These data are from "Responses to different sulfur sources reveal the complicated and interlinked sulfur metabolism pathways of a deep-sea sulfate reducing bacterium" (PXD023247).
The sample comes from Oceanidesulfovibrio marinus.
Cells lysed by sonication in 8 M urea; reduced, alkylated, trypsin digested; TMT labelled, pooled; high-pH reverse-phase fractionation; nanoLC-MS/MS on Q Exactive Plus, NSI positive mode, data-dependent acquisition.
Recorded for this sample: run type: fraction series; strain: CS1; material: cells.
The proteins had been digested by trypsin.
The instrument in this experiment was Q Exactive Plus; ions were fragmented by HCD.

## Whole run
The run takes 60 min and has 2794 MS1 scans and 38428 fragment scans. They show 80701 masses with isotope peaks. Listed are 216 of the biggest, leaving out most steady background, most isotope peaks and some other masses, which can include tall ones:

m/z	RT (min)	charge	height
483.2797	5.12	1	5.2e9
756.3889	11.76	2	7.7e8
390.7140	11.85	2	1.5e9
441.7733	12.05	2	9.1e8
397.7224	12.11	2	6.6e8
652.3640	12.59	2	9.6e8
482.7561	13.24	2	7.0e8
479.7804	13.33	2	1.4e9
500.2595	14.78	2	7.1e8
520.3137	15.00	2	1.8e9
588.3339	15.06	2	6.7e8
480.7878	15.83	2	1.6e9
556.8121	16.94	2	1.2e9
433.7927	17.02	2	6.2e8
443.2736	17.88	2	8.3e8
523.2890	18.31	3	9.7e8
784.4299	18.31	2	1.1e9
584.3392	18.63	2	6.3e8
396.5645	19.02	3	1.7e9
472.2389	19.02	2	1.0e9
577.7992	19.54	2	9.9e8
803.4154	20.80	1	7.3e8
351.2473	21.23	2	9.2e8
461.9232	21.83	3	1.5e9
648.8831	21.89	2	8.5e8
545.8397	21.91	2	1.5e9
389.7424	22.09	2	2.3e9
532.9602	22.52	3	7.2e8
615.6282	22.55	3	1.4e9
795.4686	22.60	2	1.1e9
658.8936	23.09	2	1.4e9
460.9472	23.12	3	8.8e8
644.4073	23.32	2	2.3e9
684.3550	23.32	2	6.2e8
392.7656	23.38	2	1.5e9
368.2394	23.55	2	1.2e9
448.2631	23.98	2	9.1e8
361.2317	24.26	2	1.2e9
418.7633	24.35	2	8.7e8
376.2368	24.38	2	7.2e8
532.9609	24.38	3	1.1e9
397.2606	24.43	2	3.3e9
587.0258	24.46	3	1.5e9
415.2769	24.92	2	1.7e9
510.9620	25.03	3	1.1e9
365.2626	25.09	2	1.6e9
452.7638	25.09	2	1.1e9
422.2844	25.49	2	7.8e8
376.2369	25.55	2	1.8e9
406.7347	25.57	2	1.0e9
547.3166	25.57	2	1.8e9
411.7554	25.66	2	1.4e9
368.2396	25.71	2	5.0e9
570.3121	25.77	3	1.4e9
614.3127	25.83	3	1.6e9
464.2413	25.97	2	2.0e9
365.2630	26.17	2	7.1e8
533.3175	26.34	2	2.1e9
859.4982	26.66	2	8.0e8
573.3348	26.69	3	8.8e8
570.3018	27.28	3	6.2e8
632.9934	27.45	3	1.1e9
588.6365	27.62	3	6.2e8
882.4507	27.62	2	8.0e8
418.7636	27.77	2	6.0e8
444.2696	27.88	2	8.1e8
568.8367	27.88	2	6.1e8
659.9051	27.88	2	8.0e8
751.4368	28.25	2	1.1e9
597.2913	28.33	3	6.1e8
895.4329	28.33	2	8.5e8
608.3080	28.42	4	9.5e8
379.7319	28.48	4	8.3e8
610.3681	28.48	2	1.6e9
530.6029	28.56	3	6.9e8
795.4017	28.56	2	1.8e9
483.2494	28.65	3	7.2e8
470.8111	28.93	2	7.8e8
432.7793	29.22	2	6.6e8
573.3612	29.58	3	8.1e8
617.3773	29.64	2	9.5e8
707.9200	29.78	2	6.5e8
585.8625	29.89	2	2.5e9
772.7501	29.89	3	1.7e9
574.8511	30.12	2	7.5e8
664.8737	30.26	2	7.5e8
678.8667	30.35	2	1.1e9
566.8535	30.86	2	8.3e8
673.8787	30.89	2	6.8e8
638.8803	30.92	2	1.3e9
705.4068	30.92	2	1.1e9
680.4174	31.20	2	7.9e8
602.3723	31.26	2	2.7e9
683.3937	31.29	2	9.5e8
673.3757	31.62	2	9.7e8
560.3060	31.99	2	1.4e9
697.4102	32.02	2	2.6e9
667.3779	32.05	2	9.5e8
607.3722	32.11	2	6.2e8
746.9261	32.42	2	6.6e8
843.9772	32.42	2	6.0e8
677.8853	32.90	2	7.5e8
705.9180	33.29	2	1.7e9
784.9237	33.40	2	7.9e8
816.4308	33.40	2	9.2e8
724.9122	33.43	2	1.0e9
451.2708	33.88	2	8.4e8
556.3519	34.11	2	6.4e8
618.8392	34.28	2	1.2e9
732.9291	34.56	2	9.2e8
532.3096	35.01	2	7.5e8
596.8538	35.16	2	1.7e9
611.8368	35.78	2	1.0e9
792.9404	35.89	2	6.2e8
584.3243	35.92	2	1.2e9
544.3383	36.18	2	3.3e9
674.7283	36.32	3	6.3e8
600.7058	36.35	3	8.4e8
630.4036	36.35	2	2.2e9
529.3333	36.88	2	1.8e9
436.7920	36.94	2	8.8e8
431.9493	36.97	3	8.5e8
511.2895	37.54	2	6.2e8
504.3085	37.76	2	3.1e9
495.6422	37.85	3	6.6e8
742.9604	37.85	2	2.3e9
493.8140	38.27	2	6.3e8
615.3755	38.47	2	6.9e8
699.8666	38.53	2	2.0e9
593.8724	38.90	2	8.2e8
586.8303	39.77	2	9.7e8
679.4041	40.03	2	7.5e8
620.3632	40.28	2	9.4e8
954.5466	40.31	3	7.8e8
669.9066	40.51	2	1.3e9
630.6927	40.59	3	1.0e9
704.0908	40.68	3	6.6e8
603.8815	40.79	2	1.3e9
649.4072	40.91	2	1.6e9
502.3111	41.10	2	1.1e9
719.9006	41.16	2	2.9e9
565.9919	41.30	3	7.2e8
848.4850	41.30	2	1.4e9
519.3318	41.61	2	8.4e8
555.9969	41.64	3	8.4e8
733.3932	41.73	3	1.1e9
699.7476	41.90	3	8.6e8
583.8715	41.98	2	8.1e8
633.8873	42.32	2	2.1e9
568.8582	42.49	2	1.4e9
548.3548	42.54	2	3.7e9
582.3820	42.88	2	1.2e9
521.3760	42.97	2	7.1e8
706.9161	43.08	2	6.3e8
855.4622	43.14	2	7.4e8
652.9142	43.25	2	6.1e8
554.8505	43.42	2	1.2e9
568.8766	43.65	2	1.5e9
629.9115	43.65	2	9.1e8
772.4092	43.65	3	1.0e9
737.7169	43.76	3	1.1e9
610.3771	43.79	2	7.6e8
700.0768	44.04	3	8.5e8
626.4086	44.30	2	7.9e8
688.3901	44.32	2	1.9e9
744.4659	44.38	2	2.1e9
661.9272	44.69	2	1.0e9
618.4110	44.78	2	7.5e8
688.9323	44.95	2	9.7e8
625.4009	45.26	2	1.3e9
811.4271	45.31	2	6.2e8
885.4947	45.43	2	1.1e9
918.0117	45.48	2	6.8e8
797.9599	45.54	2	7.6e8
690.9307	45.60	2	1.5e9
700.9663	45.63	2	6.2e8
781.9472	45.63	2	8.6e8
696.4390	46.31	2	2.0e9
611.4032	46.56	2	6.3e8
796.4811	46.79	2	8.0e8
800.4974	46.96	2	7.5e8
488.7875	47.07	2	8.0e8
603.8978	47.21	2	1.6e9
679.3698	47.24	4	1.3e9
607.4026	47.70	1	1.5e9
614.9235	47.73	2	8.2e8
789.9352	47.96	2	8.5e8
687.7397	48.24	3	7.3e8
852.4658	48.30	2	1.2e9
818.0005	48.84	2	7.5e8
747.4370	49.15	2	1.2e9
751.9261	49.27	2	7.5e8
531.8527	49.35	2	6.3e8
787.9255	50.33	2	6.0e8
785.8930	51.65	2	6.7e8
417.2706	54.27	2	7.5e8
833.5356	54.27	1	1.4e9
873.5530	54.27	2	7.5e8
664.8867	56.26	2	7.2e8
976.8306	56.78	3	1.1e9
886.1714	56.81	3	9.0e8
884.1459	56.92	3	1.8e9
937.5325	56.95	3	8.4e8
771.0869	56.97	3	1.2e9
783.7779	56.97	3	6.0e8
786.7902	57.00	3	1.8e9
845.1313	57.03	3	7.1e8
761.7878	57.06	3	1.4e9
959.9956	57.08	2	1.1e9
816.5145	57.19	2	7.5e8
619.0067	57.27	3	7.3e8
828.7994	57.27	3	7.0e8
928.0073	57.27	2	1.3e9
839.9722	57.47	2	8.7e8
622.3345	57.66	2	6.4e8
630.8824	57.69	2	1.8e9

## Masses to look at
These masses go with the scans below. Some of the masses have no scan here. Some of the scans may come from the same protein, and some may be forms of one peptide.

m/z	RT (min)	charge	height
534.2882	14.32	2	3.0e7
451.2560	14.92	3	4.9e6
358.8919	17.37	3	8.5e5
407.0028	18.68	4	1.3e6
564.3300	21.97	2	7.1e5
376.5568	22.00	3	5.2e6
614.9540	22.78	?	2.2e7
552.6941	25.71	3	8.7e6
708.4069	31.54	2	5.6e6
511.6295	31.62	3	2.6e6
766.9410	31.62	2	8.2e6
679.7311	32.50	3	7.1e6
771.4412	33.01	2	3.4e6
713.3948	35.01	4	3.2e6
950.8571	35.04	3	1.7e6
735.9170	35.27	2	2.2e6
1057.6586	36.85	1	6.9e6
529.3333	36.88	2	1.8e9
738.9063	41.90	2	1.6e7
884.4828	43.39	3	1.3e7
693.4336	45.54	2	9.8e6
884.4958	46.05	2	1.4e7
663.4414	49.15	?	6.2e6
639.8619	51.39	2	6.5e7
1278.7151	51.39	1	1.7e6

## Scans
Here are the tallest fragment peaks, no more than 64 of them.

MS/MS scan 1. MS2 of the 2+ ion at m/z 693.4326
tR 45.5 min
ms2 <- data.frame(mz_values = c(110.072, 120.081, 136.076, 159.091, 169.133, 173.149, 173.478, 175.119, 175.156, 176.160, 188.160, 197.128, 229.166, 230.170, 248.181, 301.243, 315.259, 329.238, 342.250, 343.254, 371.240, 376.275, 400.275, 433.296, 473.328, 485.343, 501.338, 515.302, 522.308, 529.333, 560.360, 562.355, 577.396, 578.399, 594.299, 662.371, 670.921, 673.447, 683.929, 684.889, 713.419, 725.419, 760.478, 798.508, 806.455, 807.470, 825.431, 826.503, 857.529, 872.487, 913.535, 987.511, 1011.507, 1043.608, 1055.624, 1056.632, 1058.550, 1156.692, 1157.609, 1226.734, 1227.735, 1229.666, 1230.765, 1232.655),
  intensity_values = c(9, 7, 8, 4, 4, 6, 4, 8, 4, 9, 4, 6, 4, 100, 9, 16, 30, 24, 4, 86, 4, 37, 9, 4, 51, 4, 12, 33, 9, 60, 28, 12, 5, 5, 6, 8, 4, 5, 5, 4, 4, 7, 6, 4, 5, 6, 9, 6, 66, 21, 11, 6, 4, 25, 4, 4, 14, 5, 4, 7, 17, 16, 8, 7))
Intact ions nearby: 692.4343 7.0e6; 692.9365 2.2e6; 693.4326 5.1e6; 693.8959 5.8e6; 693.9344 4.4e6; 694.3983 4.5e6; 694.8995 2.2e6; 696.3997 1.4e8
Putative peptide: [TMT6plex]-IWPSISPK[TMT6plex], probability 99%
What each peak is:
m/z 159.091: immonium W
m/z 230.170: cleaved tag
m/z 315.259: a1
m/z 343.254: b1
m/z 376.275: y1
m/z 473.328: y2
m/z 501.338: a2
m/z 522.308: y7(2+)
m/z 529.333: b2
m/z 560.360: y3
m/z 673.447: y4
m/z 713.419: b4
m/z 760.478: y5
m/z 798.508: a5
m/z 826.503: b5
m/z 857.529: y6
m/z 913.535: b6
m/z 1043.608: y7

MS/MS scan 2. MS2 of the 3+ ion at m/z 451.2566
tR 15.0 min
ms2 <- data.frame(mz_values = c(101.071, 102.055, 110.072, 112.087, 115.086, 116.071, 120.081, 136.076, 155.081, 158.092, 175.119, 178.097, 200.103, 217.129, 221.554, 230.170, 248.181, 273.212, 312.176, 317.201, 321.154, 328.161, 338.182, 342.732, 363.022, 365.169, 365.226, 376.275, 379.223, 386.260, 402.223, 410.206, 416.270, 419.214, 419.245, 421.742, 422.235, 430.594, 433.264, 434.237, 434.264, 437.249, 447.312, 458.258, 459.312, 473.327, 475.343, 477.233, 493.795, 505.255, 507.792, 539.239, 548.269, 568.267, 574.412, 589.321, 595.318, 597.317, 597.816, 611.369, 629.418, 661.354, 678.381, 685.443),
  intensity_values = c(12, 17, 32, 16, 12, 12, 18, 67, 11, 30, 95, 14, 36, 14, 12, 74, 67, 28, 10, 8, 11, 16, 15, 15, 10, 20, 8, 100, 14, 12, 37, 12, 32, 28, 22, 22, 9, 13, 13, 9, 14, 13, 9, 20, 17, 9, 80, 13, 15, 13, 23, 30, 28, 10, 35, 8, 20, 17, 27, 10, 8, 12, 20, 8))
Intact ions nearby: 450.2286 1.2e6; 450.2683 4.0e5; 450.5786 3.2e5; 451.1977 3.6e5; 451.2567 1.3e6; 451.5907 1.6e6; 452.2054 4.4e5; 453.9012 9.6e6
Putative peptide: [TMT6plex]-IREESAVYR, probability 99%
What each peak is:
m/z 102.055: immonium E
m/z 112.087: immonium R-17
m/z 136.076: immonium Y
m/z 158.092: y1-17
m/z 175.119: y1
m/z 230.170: cleaved tag
m/z 321.154: y2-17
m/z 338.182: y2
m/z 379.223: b4(2+)
m/z 437.249: y3
m/z 458.258: b6(2+)
m/z 505.255: y8(2+)
m/z 507.792: b7(2+)
m/z 589.321: b8(2+)
m/z 595.318: y5
m/z 611.369: b3-17

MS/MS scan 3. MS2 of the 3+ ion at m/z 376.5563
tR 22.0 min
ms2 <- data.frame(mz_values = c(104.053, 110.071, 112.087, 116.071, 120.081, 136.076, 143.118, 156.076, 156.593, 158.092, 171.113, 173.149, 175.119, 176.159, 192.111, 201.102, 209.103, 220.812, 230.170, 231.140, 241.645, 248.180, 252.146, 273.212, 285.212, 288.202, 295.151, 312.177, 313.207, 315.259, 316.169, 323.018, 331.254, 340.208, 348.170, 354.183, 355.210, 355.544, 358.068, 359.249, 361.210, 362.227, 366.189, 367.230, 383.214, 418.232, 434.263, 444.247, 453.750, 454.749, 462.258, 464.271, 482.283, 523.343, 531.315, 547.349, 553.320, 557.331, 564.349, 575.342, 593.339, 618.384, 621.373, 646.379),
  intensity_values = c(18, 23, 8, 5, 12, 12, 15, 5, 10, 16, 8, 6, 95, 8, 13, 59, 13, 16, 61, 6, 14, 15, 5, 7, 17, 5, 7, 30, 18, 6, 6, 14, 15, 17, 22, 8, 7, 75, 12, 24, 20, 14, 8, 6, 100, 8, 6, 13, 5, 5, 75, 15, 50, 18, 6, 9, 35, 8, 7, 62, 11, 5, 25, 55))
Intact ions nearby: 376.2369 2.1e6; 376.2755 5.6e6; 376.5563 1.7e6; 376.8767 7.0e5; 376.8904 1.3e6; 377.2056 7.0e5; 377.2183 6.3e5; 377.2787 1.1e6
Putative peptide: [TMT6plex]-MTLAVAHR, probability 99%
What each peak is:
m/z 104.053: immonium M
m/z 110.071: immonium H
m/z 112.087: immonium R-17
m/z 143.118: internal AV-28
m/z 156.593: y2(2+)
m/z 158.092: y1-17
m/z 171.113: internal AV
m/z 175.119: y1
m/z 192.111: y3(2+)
m/z 209.103: internal AH
m/z 230.170: cleaved tag
m/z 241.645: y4(2+)
m/z 295.151: y2-17
m/z 312.177: y2
m/z 361.210: b1
m/z 366.189: y3-17
m/z 383.214: y3
m/z 434.263: a2
m/z 444.247: b2-18
m/z 462.258: b2
m/z 464.271: y4-18
m/z 482.283: y4
m/z 547.349: a3
m/z 553.320: y5
m/z 557.331: b3-18
m/z 575.342: b3
m/z 618.384: a4
m/z 646.379: b4

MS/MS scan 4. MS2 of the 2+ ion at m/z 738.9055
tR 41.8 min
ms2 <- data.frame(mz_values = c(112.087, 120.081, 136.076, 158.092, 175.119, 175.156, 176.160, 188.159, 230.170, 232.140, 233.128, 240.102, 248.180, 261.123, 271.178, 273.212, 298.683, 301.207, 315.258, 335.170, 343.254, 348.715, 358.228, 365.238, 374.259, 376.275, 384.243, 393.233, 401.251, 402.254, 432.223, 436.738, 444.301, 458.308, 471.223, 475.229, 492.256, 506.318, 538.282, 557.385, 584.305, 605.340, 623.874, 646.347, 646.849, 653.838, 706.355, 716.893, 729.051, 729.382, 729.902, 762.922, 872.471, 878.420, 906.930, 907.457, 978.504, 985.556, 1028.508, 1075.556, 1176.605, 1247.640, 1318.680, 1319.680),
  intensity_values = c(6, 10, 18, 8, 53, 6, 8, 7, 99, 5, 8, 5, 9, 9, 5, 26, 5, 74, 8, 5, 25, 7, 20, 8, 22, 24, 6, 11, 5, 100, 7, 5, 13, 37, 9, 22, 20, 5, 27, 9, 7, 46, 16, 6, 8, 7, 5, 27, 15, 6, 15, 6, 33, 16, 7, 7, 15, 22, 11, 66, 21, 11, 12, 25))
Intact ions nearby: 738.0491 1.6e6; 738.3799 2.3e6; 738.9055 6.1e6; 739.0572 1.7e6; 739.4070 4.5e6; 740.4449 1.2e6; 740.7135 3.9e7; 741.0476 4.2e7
Putative peptide: [TMT6plex]-ATPPFELPYGR, probability 99%
What each peak is:
m/z 112.087: immonium R-17
m/z 120.081: immonium F
m/z 136.076: immonium Y
m/z 158.092: y1-17
m/z 175.119: y1
m/z 230.170: cleaved tag
m/z 232.140: y2
m/z 233.128: internal PY-28
m/z 261.123: internal PY
m/z 273.212: a1
m/z 301.207: b1
m/z 374.259: a2
m/z 384.243: b2-18
m/z 402.254: b2
m/z 432.223: y7-18(2+)
m/z 471.223: internal PPFE
m/z 475.229: y4-17
m/z 492.256: y4
m/z 538.282: y9(2+)
m/z 584.305: internal PPFEL
m/z 605.340: y5
m/z 729.902: parent-18(2+)
m/z 872.471: b6
m/z 978.504: y8
m/z 985.556: b7
m/z 1075.556: y9
m/z 1176.605: y10

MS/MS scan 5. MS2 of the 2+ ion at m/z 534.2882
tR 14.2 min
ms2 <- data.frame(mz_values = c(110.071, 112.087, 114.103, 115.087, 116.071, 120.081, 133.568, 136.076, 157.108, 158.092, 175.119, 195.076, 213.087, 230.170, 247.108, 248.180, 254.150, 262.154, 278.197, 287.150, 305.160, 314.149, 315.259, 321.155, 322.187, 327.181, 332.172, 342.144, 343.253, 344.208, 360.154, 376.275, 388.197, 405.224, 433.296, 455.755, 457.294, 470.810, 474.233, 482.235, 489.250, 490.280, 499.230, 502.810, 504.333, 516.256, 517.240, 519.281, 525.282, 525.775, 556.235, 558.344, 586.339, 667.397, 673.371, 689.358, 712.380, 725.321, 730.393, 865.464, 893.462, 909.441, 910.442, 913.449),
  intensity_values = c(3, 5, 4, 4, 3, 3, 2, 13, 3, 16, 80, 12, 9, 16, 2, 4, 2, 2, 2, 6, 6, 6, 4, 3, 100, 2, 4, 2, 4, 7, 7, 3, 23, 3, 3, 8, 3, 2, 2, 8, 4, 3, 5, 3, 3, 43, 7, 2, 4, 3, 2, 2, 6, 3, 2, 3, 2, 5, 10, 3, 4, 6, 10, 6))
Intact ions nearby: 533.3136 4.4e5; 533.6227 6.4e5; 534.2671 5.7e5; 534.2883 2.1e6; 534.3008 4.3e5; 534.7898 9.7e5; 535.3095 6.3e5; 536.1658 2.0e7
Putative peptide: [TMT6plex]-INESGYR, probability 99%
What each peak is:
m/z 112.087: immonium R-17
m/z 136.076: immonium Y
m/z 157.108: y1-18
m/z 158.092: y1-17
m/z 175.119: y1
m/z 230.170: cleaved tag
m/z 315.259: a1
m/z 321.155: y2-17
m/z 343.253: b1
m/z 457.294: b2
m/z 482.235: y4
m/z 525.282: parent-18(2+)
m/z 525.775: parent-17(2+)
m/z 558.344: a3
m/z 586.339: b3
m/z 673.371: b4
m/z 712.380: b5-18
m/z 725.321: y6
m/z 730.393: b5
m/z 865.464: a6
m/z 893.462: b6

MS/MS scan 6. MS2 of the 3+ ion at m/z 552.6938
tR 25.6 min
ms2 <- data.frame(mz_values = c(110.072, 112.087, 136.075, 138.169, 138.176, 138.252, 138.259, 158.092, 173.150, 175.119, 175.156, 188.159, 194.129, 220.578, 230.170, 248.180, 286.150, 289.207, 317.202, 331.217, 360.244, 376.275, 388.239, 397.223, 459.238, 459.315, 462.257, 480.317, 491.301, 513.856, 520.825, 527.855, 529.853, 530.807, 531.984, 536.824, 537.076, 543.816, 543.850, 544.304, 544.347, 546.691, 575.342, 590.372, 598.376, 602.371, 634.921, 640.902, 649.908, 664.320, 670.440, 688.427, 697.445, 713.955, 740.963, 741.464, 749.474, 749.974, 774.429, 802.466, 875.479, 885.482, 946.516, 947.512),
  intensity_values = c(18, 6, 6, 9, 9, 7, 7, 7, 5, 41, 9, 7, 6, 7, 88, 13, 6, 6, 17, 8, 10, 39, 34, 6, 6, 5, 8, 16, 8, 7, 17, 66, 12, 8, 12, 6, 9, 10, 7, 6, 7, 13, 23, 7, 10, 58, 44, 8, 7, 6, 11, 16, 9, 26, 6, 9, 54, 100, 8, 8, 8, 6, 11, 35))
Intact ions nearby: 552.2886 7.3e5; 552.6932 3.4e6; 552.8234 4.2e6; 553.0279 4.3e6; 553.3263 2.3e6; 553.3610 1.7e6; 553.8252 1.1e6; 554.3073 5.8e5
Putative peptide: [TMT6plex]-SAPIVK[TMT6plex]PEK[TMT6plex], probability 99%
What each peak is:
m/z 230.170: cleaved tag
m/z 289.207: a1
m/z 317.202: b1
m/z 360.244: a2
m/z 376.275: y1
m/z 388.239: b2
m/z 480.317: y4(2+)
m/z 527.855: b6(2+)
m/z 529.853: y5(2+)
m/z 546.691: parent-18(3+)
m/z 598.376: b4
m/z 602.371: y3
m/z 634.921: y7(2+)
m/z 640.902: b8(2+)
m/z 670.440: y8(2+)
m/z 697.445: b5

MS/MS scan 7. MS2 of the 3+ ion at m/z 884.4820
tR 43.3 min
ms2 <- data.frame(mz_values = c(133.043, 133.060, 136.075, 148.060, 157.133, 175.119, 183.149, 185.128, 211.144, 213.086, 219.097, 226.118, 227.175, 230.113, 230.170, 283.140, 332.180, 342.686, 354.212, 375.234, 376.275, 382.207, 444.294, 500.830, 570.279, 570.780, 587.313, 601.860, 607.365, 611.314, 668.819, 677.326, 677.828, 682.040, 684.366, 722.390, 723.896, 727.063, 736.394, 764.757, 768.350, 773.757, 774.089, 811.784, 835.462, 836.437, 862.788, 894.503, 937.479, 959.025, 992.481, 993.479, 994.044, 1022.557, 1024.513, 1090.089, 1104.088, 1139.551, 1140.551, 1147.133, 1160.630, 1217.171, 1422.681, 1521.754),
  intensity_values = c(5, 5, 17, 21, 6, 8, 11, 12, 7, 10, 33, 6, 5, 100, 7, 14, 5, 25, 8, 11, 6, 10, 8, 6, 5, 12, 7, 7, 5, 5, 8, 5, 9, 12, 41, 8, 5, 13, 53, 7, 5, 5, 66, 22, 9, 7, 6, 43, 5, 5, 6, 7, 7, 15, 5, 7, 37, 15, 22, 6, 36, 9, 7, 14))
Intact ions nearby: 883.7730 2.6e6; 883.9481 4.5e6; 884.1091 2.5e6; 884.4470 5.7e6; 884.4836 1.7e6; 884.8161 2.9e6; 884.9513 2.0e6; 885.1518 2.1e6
Putative peptide: [TMT6plex]-K[TMT6plex]TQALSDEDREALAGYLLAE, probability 99%
What each peak is:
m/z 136.075: immonium Y
m/z 148.060: y1
m/z 219.097: y2
m/z 230.170: cleaved tag
m/z 332.180: y3
m/z 500.830: b5(2+)
m/z 601.860: b7(2+)
m/z 723.896: b9(2+)
m/z 736.394: y7
m/z 994.044: b14(2+)
m/z 1022.557: b15(2+)
m/z 1104.088: b16(2+)
m/z 1160.630: b17(2+)
m/z 1217.171: b18(2+)

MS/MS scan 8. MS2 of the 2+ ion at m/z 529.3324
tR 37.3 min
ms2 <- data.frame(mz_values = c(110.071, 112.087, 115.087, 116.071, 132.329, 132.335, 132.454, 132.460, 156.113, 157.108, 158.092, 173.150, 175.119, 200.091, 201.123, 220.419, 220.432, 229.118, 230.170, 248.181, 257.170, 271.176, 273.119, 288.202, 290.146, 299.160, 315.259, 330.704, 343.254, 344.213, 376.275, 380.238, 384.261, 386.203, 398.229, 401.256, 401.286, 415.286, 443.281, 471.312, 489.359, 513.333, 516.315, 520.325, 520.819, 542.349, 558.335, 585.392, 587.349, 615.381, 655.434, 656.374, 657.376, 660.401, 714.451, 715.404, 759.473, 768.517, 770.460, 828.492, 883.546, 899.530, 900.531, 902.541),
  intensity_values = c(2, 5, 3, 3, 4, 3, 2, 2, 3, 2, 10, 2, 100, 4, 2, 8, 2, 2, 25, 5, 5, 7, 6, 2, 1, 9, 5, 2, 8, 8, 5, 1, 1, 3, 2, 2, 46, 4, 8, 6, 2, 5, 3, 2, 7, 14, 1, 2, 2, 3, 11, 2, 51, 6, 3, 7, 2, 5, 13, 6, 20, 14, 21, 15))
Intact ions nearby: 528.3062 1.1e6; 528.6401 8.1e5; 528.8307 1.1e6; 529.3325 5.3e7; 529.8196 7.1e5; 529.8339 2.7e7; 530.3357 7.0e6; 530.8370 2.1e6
Putative peptide: [TMT6plex]-NVVDILR, probability 90%
What each peak is:
m/z 112.087: immonium R-17
m/z 157.108: y1-18
m/z 158.092: y1-17
m/z 175.119: y1
m/z 201.123: internal DI-28
m/z 229.118: internal DI
m/z 230.170: cleaved tag
m/z 271.176: y2-17
m/z 288.202: y2
m/z 344.213: b1
m/z 384.261: y3-17
m/z 401.286: y3
m/z 415.286: a2
m/z 443.281: b2
m/z 516.315: y4
m/z 520.325: parent-18(2+)
m/z 520.819: parent-17(2+)
m/z 542.349: b3
m/z 615.381: y5
m/z 657.376: b4
m/z 714.451: y6
m/z 770.460: b5
m/z 883.546: b6
Likely also present: [TMT6plex]-IQAILDR, 2+, precursor 529.33. Ions: y2 290.146, b2 471.312, y5 587.349, b4 655.434, y6 715.404, b5 768.517

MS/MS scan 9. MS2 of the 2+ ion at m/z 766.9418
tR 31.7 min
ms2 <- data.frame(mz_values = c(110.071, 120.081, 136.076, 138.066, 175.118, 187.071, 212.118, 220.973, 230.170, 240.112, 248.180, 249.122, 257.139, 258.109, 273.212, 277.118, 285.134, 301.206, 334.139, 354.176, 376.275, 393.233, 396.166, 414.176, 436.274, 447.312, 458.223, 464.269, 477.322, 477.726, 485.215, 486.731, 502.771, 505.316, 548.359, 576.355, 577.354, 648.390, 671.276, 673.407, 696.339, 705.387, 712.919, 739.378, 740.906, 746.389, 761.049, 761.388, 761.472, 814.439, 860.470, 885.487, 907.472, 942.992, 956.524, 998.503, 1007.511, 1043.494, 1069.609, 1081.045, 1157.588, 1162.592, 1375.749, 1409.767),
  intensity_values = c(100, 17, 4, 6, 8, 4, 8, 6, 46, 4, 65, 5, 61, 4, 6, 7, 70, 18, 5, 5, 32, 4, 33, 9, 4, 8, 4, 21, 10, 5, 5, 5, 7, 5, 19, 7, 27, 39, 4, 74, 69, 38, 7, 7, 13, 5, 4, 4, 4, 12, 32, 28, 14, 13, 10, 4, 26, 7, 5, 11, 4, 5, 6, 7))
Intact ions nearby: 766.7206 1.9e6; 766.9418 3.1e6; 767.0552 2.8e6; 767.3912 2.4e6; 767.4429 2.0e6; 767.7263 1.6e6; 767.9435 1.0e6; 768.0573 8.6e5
Putative peptide: [TMT6plex]-AYLAPDPAEK[TMT6plex], probability 99%
What each peak is:
m/z 136.076: immonium Y
m/z 230.170: cleaved tag
m/z 273.212: a1
m/z 301.206: b1
m/z 376.275: y1
m/z 436.274: a2
m/z 464.269: b2
m/z 505.316: y2
m/z 576.355: y3
m/z 577.354: b3
m/z 648.390: b4
m/z 673.407: y4
m/z 860.470: b6
m/z 885.487: y6
m/z 956.524: y7
m/z 1069.609: y8

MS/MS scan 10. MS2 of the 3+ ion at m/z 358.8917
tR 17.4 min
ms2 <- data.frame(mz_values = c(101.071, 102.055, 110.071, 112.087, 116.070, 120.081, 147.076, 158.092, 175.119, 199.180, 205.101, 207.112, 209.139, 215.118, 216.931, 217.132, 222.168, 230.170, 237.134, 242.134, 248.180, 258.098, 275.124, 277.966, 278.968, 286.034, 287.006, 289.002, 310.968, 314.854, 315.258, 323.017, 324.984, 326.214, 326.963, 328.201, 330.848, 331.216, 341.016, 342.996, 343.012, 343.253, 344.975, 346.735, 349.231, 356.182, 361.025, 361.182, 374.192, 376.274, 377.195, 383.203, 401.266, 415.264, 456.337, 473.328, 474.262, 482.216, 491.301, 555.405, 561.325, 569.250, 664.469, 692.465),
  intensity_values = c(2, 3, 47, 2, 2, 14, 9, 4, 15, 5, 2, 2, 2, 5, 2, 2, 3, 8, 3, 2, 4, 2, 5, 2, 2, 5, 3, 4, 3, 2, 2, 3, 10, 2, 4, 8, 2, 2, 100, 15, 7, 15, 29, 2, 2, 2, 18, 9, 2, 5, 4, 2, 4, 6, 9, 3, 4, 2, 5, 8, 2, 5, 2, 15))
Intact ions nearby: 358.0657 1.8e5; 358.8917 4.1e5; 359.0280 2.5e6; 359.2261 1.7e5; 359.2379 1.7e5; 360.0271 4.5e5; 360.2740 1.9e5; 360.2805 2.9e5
Putative peptide: [TMT6plex]-LIVHHVQ, probability 99%
What each peak is:
m/z 101.071: immonium Q
m/z 110.071: immonium H
m/z 147.076: y1
m/z 230.170: cleaved tag
m/z 315.258: a1
m/z 343.253: b1
m/z 346.735: b4(2+)
m/z 374.192: internal VHH
m/z 383.203: y3
m/z 415.264: b5(2+)
m/z 456.337: b2
m/z 555.405: b3
m/z 664.469: a4
m/z 692.465: b4

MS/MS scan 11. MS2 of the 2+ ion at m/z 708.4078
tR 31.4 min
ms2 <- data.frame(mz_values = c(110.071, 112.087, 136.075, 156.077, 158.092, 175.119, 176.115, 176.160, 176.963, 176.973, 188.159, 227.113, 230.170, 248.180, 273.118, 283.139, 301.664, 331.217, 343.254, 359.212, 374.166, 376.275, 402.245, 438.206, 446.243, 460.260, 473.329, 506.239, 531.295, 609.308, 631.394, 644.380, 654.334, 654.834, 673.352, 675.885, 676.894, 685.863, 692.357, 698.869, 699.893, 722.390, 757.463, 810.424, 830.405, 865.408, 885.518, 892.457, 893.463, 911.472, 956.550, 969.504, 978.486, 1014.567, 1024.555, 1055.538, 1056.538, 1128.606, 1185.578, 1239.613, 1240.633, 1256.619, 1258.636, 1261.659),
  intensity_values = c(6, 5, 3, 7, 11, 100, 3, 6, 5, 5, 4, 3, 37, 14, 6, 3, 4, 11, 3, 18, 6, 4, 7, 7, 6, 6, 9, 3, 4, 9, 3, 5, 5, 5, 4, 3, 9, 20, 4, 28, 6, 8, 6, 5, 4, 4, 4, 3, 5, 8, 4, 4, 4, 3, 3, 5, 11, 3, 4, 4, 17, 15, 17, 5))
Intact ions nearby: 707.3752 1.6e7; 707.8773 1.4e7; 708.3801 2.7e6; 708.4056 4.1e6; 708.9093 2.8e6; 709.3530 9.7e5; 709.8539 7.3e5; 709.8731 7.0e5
Putative peptide: [TMT6plex]-TEALIQENLR, probability 99%
What each peak is:
m/z 112.087: immonium R-17
m/z 158.092: y1-17
m/z 175.119: y1
m/z 230.170: cleaved tag
m/z 331.217: b1
m/z 402.245: y3
m/z 460.260: b2
m/z 531.295: b3
m/z 644.380: b4
m/z 699.893: parent-17(2+)
m/z 757.463: b5
m/z 885.518: b6
m/z 956.550: y8
m/z 1014.567: b7
m/z 1128.606: b8
Likely also present: [TMT6plex]-ESYISTLTDR, 2+, precursor 707.38. Ions: b2 446.243, b3 609.308, y6 692.357, b4 722.390, y9 1055.538

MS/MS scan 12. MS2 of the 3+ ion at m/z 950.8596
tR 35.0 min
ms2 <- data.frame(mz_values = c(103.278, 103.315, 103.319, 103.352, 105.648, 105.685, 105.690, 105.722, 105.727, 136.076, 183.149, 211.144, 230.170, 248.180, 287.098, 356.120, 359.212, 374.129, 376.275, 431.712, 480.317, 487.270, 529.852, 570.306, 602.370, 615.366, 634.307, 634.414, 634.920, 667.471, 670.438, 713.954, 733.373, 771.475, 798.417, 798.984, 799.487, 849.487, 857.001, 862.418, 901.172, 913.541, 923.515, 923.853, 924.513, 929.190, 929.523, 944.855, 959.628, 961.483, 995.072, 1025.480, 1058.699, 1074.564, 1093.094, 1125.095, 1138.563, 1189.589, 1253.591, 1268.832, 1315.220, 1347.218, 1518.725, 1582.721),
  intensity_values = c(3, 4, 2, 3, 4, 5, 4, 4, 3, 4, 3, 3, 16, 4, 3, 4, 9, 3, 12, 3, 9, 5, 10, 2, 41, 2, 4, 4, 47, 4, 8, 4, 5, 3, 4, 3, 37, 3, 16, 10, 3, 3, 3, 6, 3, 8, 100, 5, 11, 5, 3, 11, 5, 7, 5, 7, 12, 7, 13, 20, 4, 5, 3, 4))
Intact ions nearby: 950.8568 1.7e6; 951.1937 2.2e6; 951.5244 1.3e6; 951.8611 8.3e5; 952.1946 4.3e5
Compared with scan 6, the neutral mass is about 1194.50 Da heavier. The peaks in common include scan 6's y1, y3, y4(2+), y5(2+), y7(2+) and y8(2+). Shifted by that mass, divided by the ion's charge: that scan's b2 to 1582.721 (b12 here), b6(2+) to 1125.095 (b16(2+) here).
Putative peptide: [TMT6plex]-EQM[Oxidation]VEYLN[Deamidated]GNSAPIVK[TMT6plex]PEK[TMT6plex], probability 99%
What each peak is:
m/z 136.076: immonium Y
m/z 183.149: internal PI-28
m/z 211.144: internal PI
m/z 230.170: cleaved tag
m/z 287.098: internal N[Deamidated]GN
m/z 359.212: b1
m/z 374.129: internal N[Deamidated]GNS
m/z 376.275: y1
m/z 480.317: y4(2+)
m/z 487.270: b2
m/z 529.852: y5(2+)
m/z 570.306: b3-64
m/z 602.370: y3
m/z 634.307: b3
m/z 634.920: y7(2+)
m/z 667.471: internal PIVK[TMT6plex]
m/z 670.438: y8(2+)
m/z 713.954: y9(2+)
m/z 733.373: b4
m/z 798.417: b5-64
m/z 799.487: y11(2+)
m/z 857.001: y12(2+)
m/z 862.418: b5
m/z 913.541: y13(2+)
m/z 929.523: parent-64(3+)
m/z 944.855: parent-18(3+)
m/z 959.628: y4
m/z 961.483: b6-64
m/z 995.072: y14(2+)
m/z 1025.480: b6
m/z 1058.699: y5
m/z 1074.564: b7-64
m/z 1125.095: b16(2+)
m/z 1138.563: b7
m/z 1189.589: b8-64
m/z 1253.591: b8
m/z 1268.832: y7
m/z 1518.725: b12-64
m/z 1582.721: b12

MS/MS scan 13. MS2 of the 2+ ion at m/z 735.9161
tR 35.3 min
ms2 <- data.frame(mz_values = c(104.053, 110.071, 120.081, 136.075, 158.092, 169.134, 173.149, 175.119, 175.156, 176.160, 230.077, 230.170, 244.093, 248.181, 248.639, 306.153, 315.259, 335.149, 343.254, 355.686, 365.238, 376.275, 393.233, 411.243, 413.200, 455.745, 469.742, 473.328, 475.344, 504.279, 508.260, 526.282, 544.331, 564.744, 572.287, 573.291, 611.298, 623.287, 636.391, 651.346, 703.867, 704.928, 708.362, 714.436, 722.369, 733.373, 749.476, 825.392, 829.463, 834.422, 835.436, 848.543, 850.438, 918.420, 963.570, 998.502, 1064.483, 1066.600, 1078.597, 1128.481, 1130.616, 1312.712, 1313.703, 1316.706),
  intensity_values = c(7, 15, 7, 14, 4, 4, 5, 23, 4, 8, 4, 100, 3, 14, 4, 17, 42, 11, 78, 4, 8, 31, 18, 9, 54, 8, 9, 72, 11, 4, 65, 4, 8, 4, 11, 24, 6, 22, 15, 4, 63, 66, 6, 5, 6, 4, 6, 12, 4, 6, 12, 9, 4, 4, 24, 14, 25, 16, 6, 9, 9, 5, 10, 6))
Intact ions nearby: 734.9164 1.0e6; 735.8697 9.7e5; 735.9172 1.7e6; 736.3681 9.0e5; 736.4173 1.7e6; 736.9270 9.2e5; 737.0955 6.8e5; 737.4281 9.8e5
Putative peptide: [TMT6plex]-YN[Deamidated]DVLYPK[TMT6plex], probability 99%
What each peak is:
m/z 136.075: immonium Y
m/z 230.170: cleaved tag
m/z 365.238: a1
m/z 376.275: y1
m/z 393.233: b1
m/z 473.328: y2
m/z 508.260: b2
m/z 623.287: b3
m/z 636.391: y3
m/z 749.476: y4
m/z 835.436: b5
m/z 848.543: y5
m/z 963.570: y6
m/z 998.502: b6
m/z 1078.597: y7

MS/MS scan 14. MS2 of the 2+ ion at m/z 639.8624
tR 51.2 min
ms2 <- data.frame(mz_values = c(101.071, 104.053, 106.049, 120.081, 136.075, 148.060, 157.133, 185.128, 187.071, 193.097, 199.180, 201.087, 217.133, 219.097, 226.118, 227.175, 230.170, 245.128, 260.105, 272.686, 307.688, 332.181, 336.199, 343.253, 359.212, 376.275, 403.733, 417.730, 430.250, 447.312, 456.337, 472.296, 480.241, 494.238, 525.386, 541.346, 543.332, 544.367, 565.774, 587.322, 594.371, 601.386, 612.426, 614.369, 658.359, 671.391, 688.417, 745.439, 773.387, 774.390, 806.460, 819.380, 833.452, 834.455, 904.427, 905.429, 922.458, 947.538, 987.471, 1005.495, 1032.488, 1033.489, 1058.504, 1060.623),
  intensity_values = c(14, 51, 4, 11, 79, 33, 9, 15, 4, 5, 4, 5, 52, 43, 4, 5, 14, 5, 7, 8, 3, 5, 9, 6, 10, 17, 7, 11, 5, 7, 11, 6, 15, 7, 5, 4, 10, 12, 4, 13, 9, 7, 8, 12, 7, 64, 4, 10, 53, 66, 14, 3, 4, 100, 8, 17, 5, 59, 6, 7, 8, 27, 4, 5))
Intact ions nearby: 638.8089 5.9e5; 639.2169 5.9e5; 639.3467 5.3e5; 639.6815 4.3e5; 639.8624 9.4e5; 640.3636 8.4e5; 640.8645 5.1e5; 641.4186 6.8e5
Against scan 7, this peptide measures about 1372.71 Da lighter. Recurring here: scan 7's y1, y2 and y3.
Putative peptide: [TMT6plex]-EALAGYLLAE, probability 99%
What each peak is:
m/z 136.075: immonium Y
m/z 148.060: y1
m/z 157.133: internal AL-28
m/z 185.128: internal AL
m/z 199.180: internal LL-28
m/z 201.087: y2-18
m/z 219.097: y2
m/z 227.175: internal LL
m/z 230.170: cleaved tag
m/z 332.181: y3
m/z 359.212: b1
m/z 430.250: b2
m/z 543.332: b3
m/z 614.369: b4
m/z 671.391: b5
m/z 806.460: a6
m/z 834.455: b6
m/z 947.538: b7
m/z 1060.623: b8

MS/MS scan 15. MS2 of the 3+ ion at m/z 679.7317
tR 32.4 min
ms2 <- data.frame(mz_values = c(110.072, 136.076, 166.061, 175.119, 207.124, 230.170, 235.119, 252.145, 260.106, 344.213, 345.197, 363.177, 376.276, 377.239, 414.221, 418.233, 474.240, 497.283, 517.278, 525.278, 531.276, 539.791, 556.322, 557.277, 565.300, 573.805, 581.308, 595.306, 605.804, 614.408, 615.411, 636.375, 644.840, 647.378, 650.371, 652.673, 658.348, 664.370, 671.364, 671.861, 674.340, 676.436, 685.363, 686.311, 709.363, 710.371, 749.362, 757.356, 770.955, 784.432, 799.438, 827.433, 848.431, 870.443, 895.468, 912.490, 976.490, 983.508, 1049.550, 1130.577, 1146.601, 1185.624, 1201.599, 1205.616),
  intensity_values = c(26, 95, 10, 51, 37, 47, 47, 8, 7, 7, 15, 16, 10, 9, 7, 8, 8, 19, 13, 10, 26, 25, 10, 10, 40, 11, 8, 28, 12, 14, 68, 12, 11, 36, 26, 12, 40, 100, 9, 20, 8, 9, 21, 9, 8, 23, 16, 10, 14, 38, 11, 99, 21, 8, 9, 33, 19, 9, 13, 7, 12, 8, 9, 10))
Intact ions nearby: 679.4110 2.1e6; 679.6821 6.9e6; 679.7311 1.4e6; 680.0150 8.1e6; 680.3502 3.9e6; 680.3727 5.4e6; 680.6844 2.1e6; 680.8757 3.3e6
Putative peptide: [TMT6plex]-DEPDAIVLTK[TMT6plex]PPQR, probability 90%
What each peak is:
m/z 175.119: y1
m/z 230.170: cleaved tag
m/z 345.197: b1
m/z 474.240: b2
m/z 497.283: y4
m/z 676.436: y10(2+)
m/z 757.356: b5
m/z 770.955: b10(2+)
m/z 870.443: b6
Likely also present: [TMT6plex]-GMFVYPHQVEQVM[Oxidation]AR, 3+, precursor 679.68. Ions: b2 418.233, b3 565.300, b4 664.370, y6 749.362, b5 827.433, y7 848.431, y8 976.490

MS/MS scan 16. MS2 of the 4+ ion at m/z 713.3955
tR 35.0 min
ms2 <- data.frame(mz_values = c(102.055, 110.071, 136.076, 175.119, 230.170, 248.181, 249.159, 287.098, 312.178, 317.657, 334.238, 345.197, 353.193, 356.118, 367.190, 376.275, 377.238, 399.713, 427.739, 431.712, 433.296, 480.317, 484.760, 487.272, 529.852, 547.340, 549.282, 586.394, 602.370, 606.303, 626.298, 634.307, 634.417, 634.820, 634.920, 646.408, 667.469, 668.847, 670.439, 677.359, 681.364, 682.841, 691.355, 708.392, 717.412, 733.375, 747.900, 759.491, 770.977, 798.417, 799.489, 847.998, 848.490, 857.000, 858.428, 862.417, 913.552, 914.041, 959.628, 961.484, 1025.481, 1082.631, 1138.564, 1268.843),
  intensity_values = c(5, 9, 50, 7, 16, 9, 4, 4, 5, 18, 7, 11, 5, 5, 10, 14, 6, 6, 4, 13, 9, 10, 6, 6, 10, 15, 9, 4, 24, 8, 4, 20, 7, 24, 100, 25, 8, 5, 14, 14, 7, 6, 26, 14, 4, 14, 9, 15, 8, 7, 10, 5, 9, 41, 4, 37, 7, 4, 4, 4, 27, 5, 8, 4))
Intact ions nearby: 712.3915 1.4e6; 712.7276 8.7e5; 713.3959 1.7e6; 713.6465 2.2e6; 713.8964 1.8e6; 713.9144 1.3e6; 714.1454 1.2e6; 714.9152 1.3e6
The same neutral mass as scan 12, at another charge and at about the same time. Recurring here: scan 12's y4, y4(2+), y5(2+), y7, y7(2+), y8(2+), y11(2+) and y12(2+).
Putative peptide: [TMT6plex]-EQM[Oxidation]VEYLN[Deamidated]GNSAPIVK[TMT6plex]PEK[TMT6plex], probability 98%
What each peak is:
m/z 102.055: immonium E
m/z 136.076: immonium Y
m/z 230.170: cleaved tag
m/z 287.098: internal N[Deamidated]GN
m/z 376.275: y1
m/z 480.317: y4(2+)
m/z 487.272: b2
m/z 529.852: y5(2+)
m/z 586.394: y6(2+)
m/z 602.370: y3
m/z 634.307: b3
m/z 634.920: y7(2+)
m/z 667.469: internal PIVK[TMT6plex]
m/z 670.439: y8(2+)
m/z 733.375: b4
m/z 770.977: y10(2+)
m/z 798.417: b5-64
m/z 799.489: y11(2+)
m/z 847.998: y12-18(2+)
m/z 848.490: y12-17(2+)
m/z 857.000: y12(2+)
m/z 862.417: b5
m/z 959.628: y4
m/z 961.484: b6-64
m/z 1025.481: b6
m/z 1138.564: b7
m/z 1268.843: y7

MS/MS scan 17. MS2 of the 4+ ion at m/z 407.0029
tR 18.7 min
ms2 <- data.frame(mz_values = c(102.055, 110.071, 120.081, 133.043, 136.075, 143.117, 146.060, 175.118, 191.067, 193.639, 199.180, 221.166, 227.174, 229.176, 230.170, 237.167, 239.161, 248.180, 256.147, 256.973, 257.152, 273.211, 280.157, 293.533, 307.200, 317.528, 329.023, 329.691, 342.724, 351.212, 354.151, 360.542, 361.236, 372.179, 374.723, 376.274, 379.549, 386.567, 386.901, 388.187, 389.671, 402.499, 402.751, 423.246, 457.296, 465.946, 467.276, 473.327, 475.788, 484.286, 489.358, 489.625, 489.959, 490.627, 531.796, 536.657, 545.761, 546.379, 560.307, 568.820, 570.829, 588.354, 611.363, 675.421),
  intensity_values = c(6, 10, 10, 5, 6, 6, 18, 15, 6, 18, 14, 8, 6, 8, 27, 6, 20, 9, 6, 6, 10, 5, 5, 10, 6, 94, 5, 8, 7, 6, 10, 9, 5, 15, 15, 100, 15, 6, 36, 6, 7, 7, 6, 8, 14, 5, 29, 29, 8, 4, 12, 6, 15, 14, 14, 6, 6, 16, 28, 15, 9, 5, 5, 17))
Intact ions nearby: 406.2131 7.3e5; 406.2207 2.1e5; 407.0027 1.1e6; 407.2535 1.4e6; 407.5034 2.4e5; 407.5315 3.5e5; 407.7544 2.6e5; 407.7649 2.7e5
Putative peptide: [TMT6plex]-RVPRPDEGLK[TMT6plex], probability 98%
What each peak is:
m/z 102.055: immonium E
m/z 193.639: b1(2+)
m/z 230.170: cleaved tag
m/z 317.528: b6(3+)
m/z 351.212: internal PRP
m/z 360.542: b7(3+)
m/z 361.236: b4-17(2+)
m/z 376.274: y1
m/z 379.549: b8(3+)
m/z 402.499: parent-18(4+)
m/z 402.751: parent-18(4+) isotope
m/z 467.276: b6-17(2+)
m/z 475.788: b6(2+)
m/z 489.358: y2
m/z 531.796: b7-17(2+)
m/z 546.379: y3
m/z 560.307: b8-17(2+)
m/z 568.820: b8(2+)
m/z 570.829: y8(2+)
m/z 611.363: y9-18(2+)
m/z 675.421: y4

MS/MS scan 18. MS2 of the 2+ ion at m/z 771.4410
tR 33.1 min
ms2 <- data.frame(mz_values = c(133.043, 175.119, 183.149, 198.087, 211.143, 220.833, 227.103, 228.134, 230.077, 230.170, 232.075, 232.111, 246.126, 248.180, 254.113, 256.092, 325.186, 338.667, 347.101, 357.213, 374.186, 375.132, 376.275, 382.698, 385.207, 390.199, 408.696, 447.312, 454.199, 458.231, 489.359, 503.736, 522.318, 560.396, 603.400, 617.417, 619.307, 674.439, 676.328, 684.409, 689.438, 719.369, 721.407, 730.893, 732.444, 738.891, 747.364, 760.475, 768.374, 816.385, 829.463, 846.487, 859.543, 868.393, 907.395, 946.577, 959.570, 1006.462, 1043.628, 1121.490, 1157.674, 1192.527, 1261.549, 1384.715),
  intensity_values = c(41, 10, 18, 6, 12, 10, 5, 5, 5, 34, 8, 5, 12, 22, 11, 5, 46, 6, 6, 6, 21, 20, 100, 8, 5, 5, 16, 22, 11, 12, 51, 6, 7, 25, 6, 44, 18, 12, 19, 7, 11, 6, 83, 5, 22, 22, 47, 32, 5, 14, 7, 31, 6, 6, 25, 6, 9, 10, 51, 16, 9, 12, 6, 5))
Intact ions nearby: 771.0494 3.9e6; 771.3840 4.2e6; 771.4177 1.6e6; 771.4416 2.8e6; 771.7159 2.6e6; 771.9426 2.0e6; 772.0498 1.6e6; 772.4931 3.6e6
Putative peptide: SSPINPSVAEIAK[TMT6plex], probability 99%
What each peak is:
m/z 230.170: cleaved tag
m/z 254.113: b3-18
m/z 325.186: internal PIN
m/z 357.213: a4
m/z 376.275: y1
m/z 385.207: b4
m/z 447.312: y2
m/z 522.318: y8(2+)
m/z 560.396: y3
m/z 684.409: y11(2+)
m/z 689.438: y4
m/z 760.475: y5
m/z 859.543: y6
m/z 946.577: y7
m/z 1043.628: y8
m/z 1157.674: y9

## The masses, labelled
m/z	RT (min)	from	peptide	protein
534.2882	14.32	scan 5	[TMT6plex]-INESGYR	RelA/SpoT domain-containing protein (A0ABX6NEV4)
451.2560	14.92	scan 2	[TMT6plex]-IREESAVYR	ABC transporter ATP-binding protein (A0ABX6NG76)
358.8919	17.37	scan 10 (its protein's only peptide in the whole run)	[TMT6plex]-LIVHHVQ	Uncharacterized protein (A0ABX6NGB9) (rests on one peptide)
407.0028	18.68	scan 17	[TMT6plex]-RVPRPDEGLK[TMT6plex]	Glycosyltransferase family 4 protein (A0ABX6NC10)
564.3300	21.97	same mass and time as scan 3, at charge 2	[TMT6plex]-MTLAVAHR	ABC transporter ATP-binding protein (A0ABX6NG76)
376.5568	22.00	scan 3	[TMT6plex]-MTLAVAHR	ABC transporter ATP-binding protein (A0ABX6NG76)
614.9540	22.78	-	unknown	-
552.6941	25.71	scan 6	[TMT6plex]-SAPIVK[TMT6plex]PEK[TMT6plex]	C-type cytochrome (A0ABX6NFC9)
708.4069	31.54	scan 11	[TMT6plex]-TEALIQENLR	ABC transporter ATP-binding protein (A0ABX6NG76)
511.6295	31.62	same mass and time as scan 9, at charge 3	[TMT6plex]-AYLAPDPAEK[TMT6plex]	Glycosyltransferase family 4 protein (A0ABX6NC10)
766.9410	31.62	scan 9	[TMT6plex]-AYLAPDPAEK[TMT6plex]	Glycosyltransferase family 4 protein (A0ABX6NC10)
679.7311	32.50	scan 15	[TMT6plex]-DEPDAIVLTK[TMT6plex]PPQR	ABC transporter ATP-binding protein (A0ABX6NG76)
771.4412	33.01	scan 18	SSPINPSVAEIAK[TMT6plex]	C-type cytochrome (A0ABX6NFC9)
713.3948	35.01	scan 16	[TMT6plex]-EQM[Oxidation]VEYLN[Deamidated]GNSAPIVK[TMT6plex]PEK[TMT6plex]	C-type cytochrome (A0ABX6NFC9)
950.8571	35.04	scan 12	[TMT6plex]-EQM[Oxidation]VEYLN[Deamidated]GNSAPIVK[TMT6plex]PEK[TMT6plex]	C-type cytochrome (A0ABX6NFC9)
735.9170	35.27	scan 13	[TMT6plex]-YN[Deamidated]DVLYPK[TMT6plex]	RelA/SpoT domain-containing protein (A0ABX6NEV4)
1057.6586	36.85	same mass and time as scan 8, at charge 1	[TMT6plex]-NVVDILR	RelA/SpoT domain-containing protein (A0ABX6NEV4)
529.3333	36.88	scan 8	[TMT6plex]-NVVDILR	RelA/SpoT domain-containing protein (A0ABX6NEV4)
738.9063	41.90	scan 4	[TMT6plex]-ATPPFELPYGR	Glycosyltransferase family 4 protein (A0ABX6NC10)
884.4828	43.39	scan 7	[TMT6plex]-K[TMT6plex]TQALSDEDREALAGYLLAE	C-type cytochrome (A0ABX6NFC9)
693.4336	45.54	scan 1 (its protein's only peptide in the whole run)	[TMT6plex]-IWPSISPK[TMT6plex]	Phosphatidate cytidylyltransferase (A0ABX6NEW1) (rests on one peptide)
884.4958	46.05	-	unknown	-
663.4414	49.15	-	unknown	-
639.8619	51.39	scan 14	[TMT6plex]-EALAGYLLAE	C-type cytochrome (A0ABX6NFC9)
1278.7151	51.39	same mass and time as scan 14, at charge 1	[TMT6plex]-EALAGYLLAE	C-type cytochrome (A0ABX6NFC9)

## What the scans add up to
- Scans 2, 3, 11 and 15: 4 peptides of ABC transporter ATP-binding protein (E8L03_10215, A0ABX6NG76). These scans cover residues 240-248, 341-354, 526-535 and 542-549 of its 603 residues.
- Scans 4, 9 and 17: 3 peptides of Glycosyltransferase family 4 protein (E8L03_03990, A0ABX6NC10). These scans cover residues 196-205, 299-308 and 464-474 of its 568 residues.
- Scans 5, 8 and 13: 3 peptides of RelA/SpoT domain-containing protein (E8L03_09400, A0ABX6NEV4). These scans cover residues 54-60, 163-169 and 350-357 of its 425 residues.
- Scans 6, 7, 12, 14, 16 and 18: 5 peptides of C-type cytochrome (E8L03_10435, A0ABX6NFC9). These scans cover residues 47-59, 66-84 and 94-113 of its 113 residues.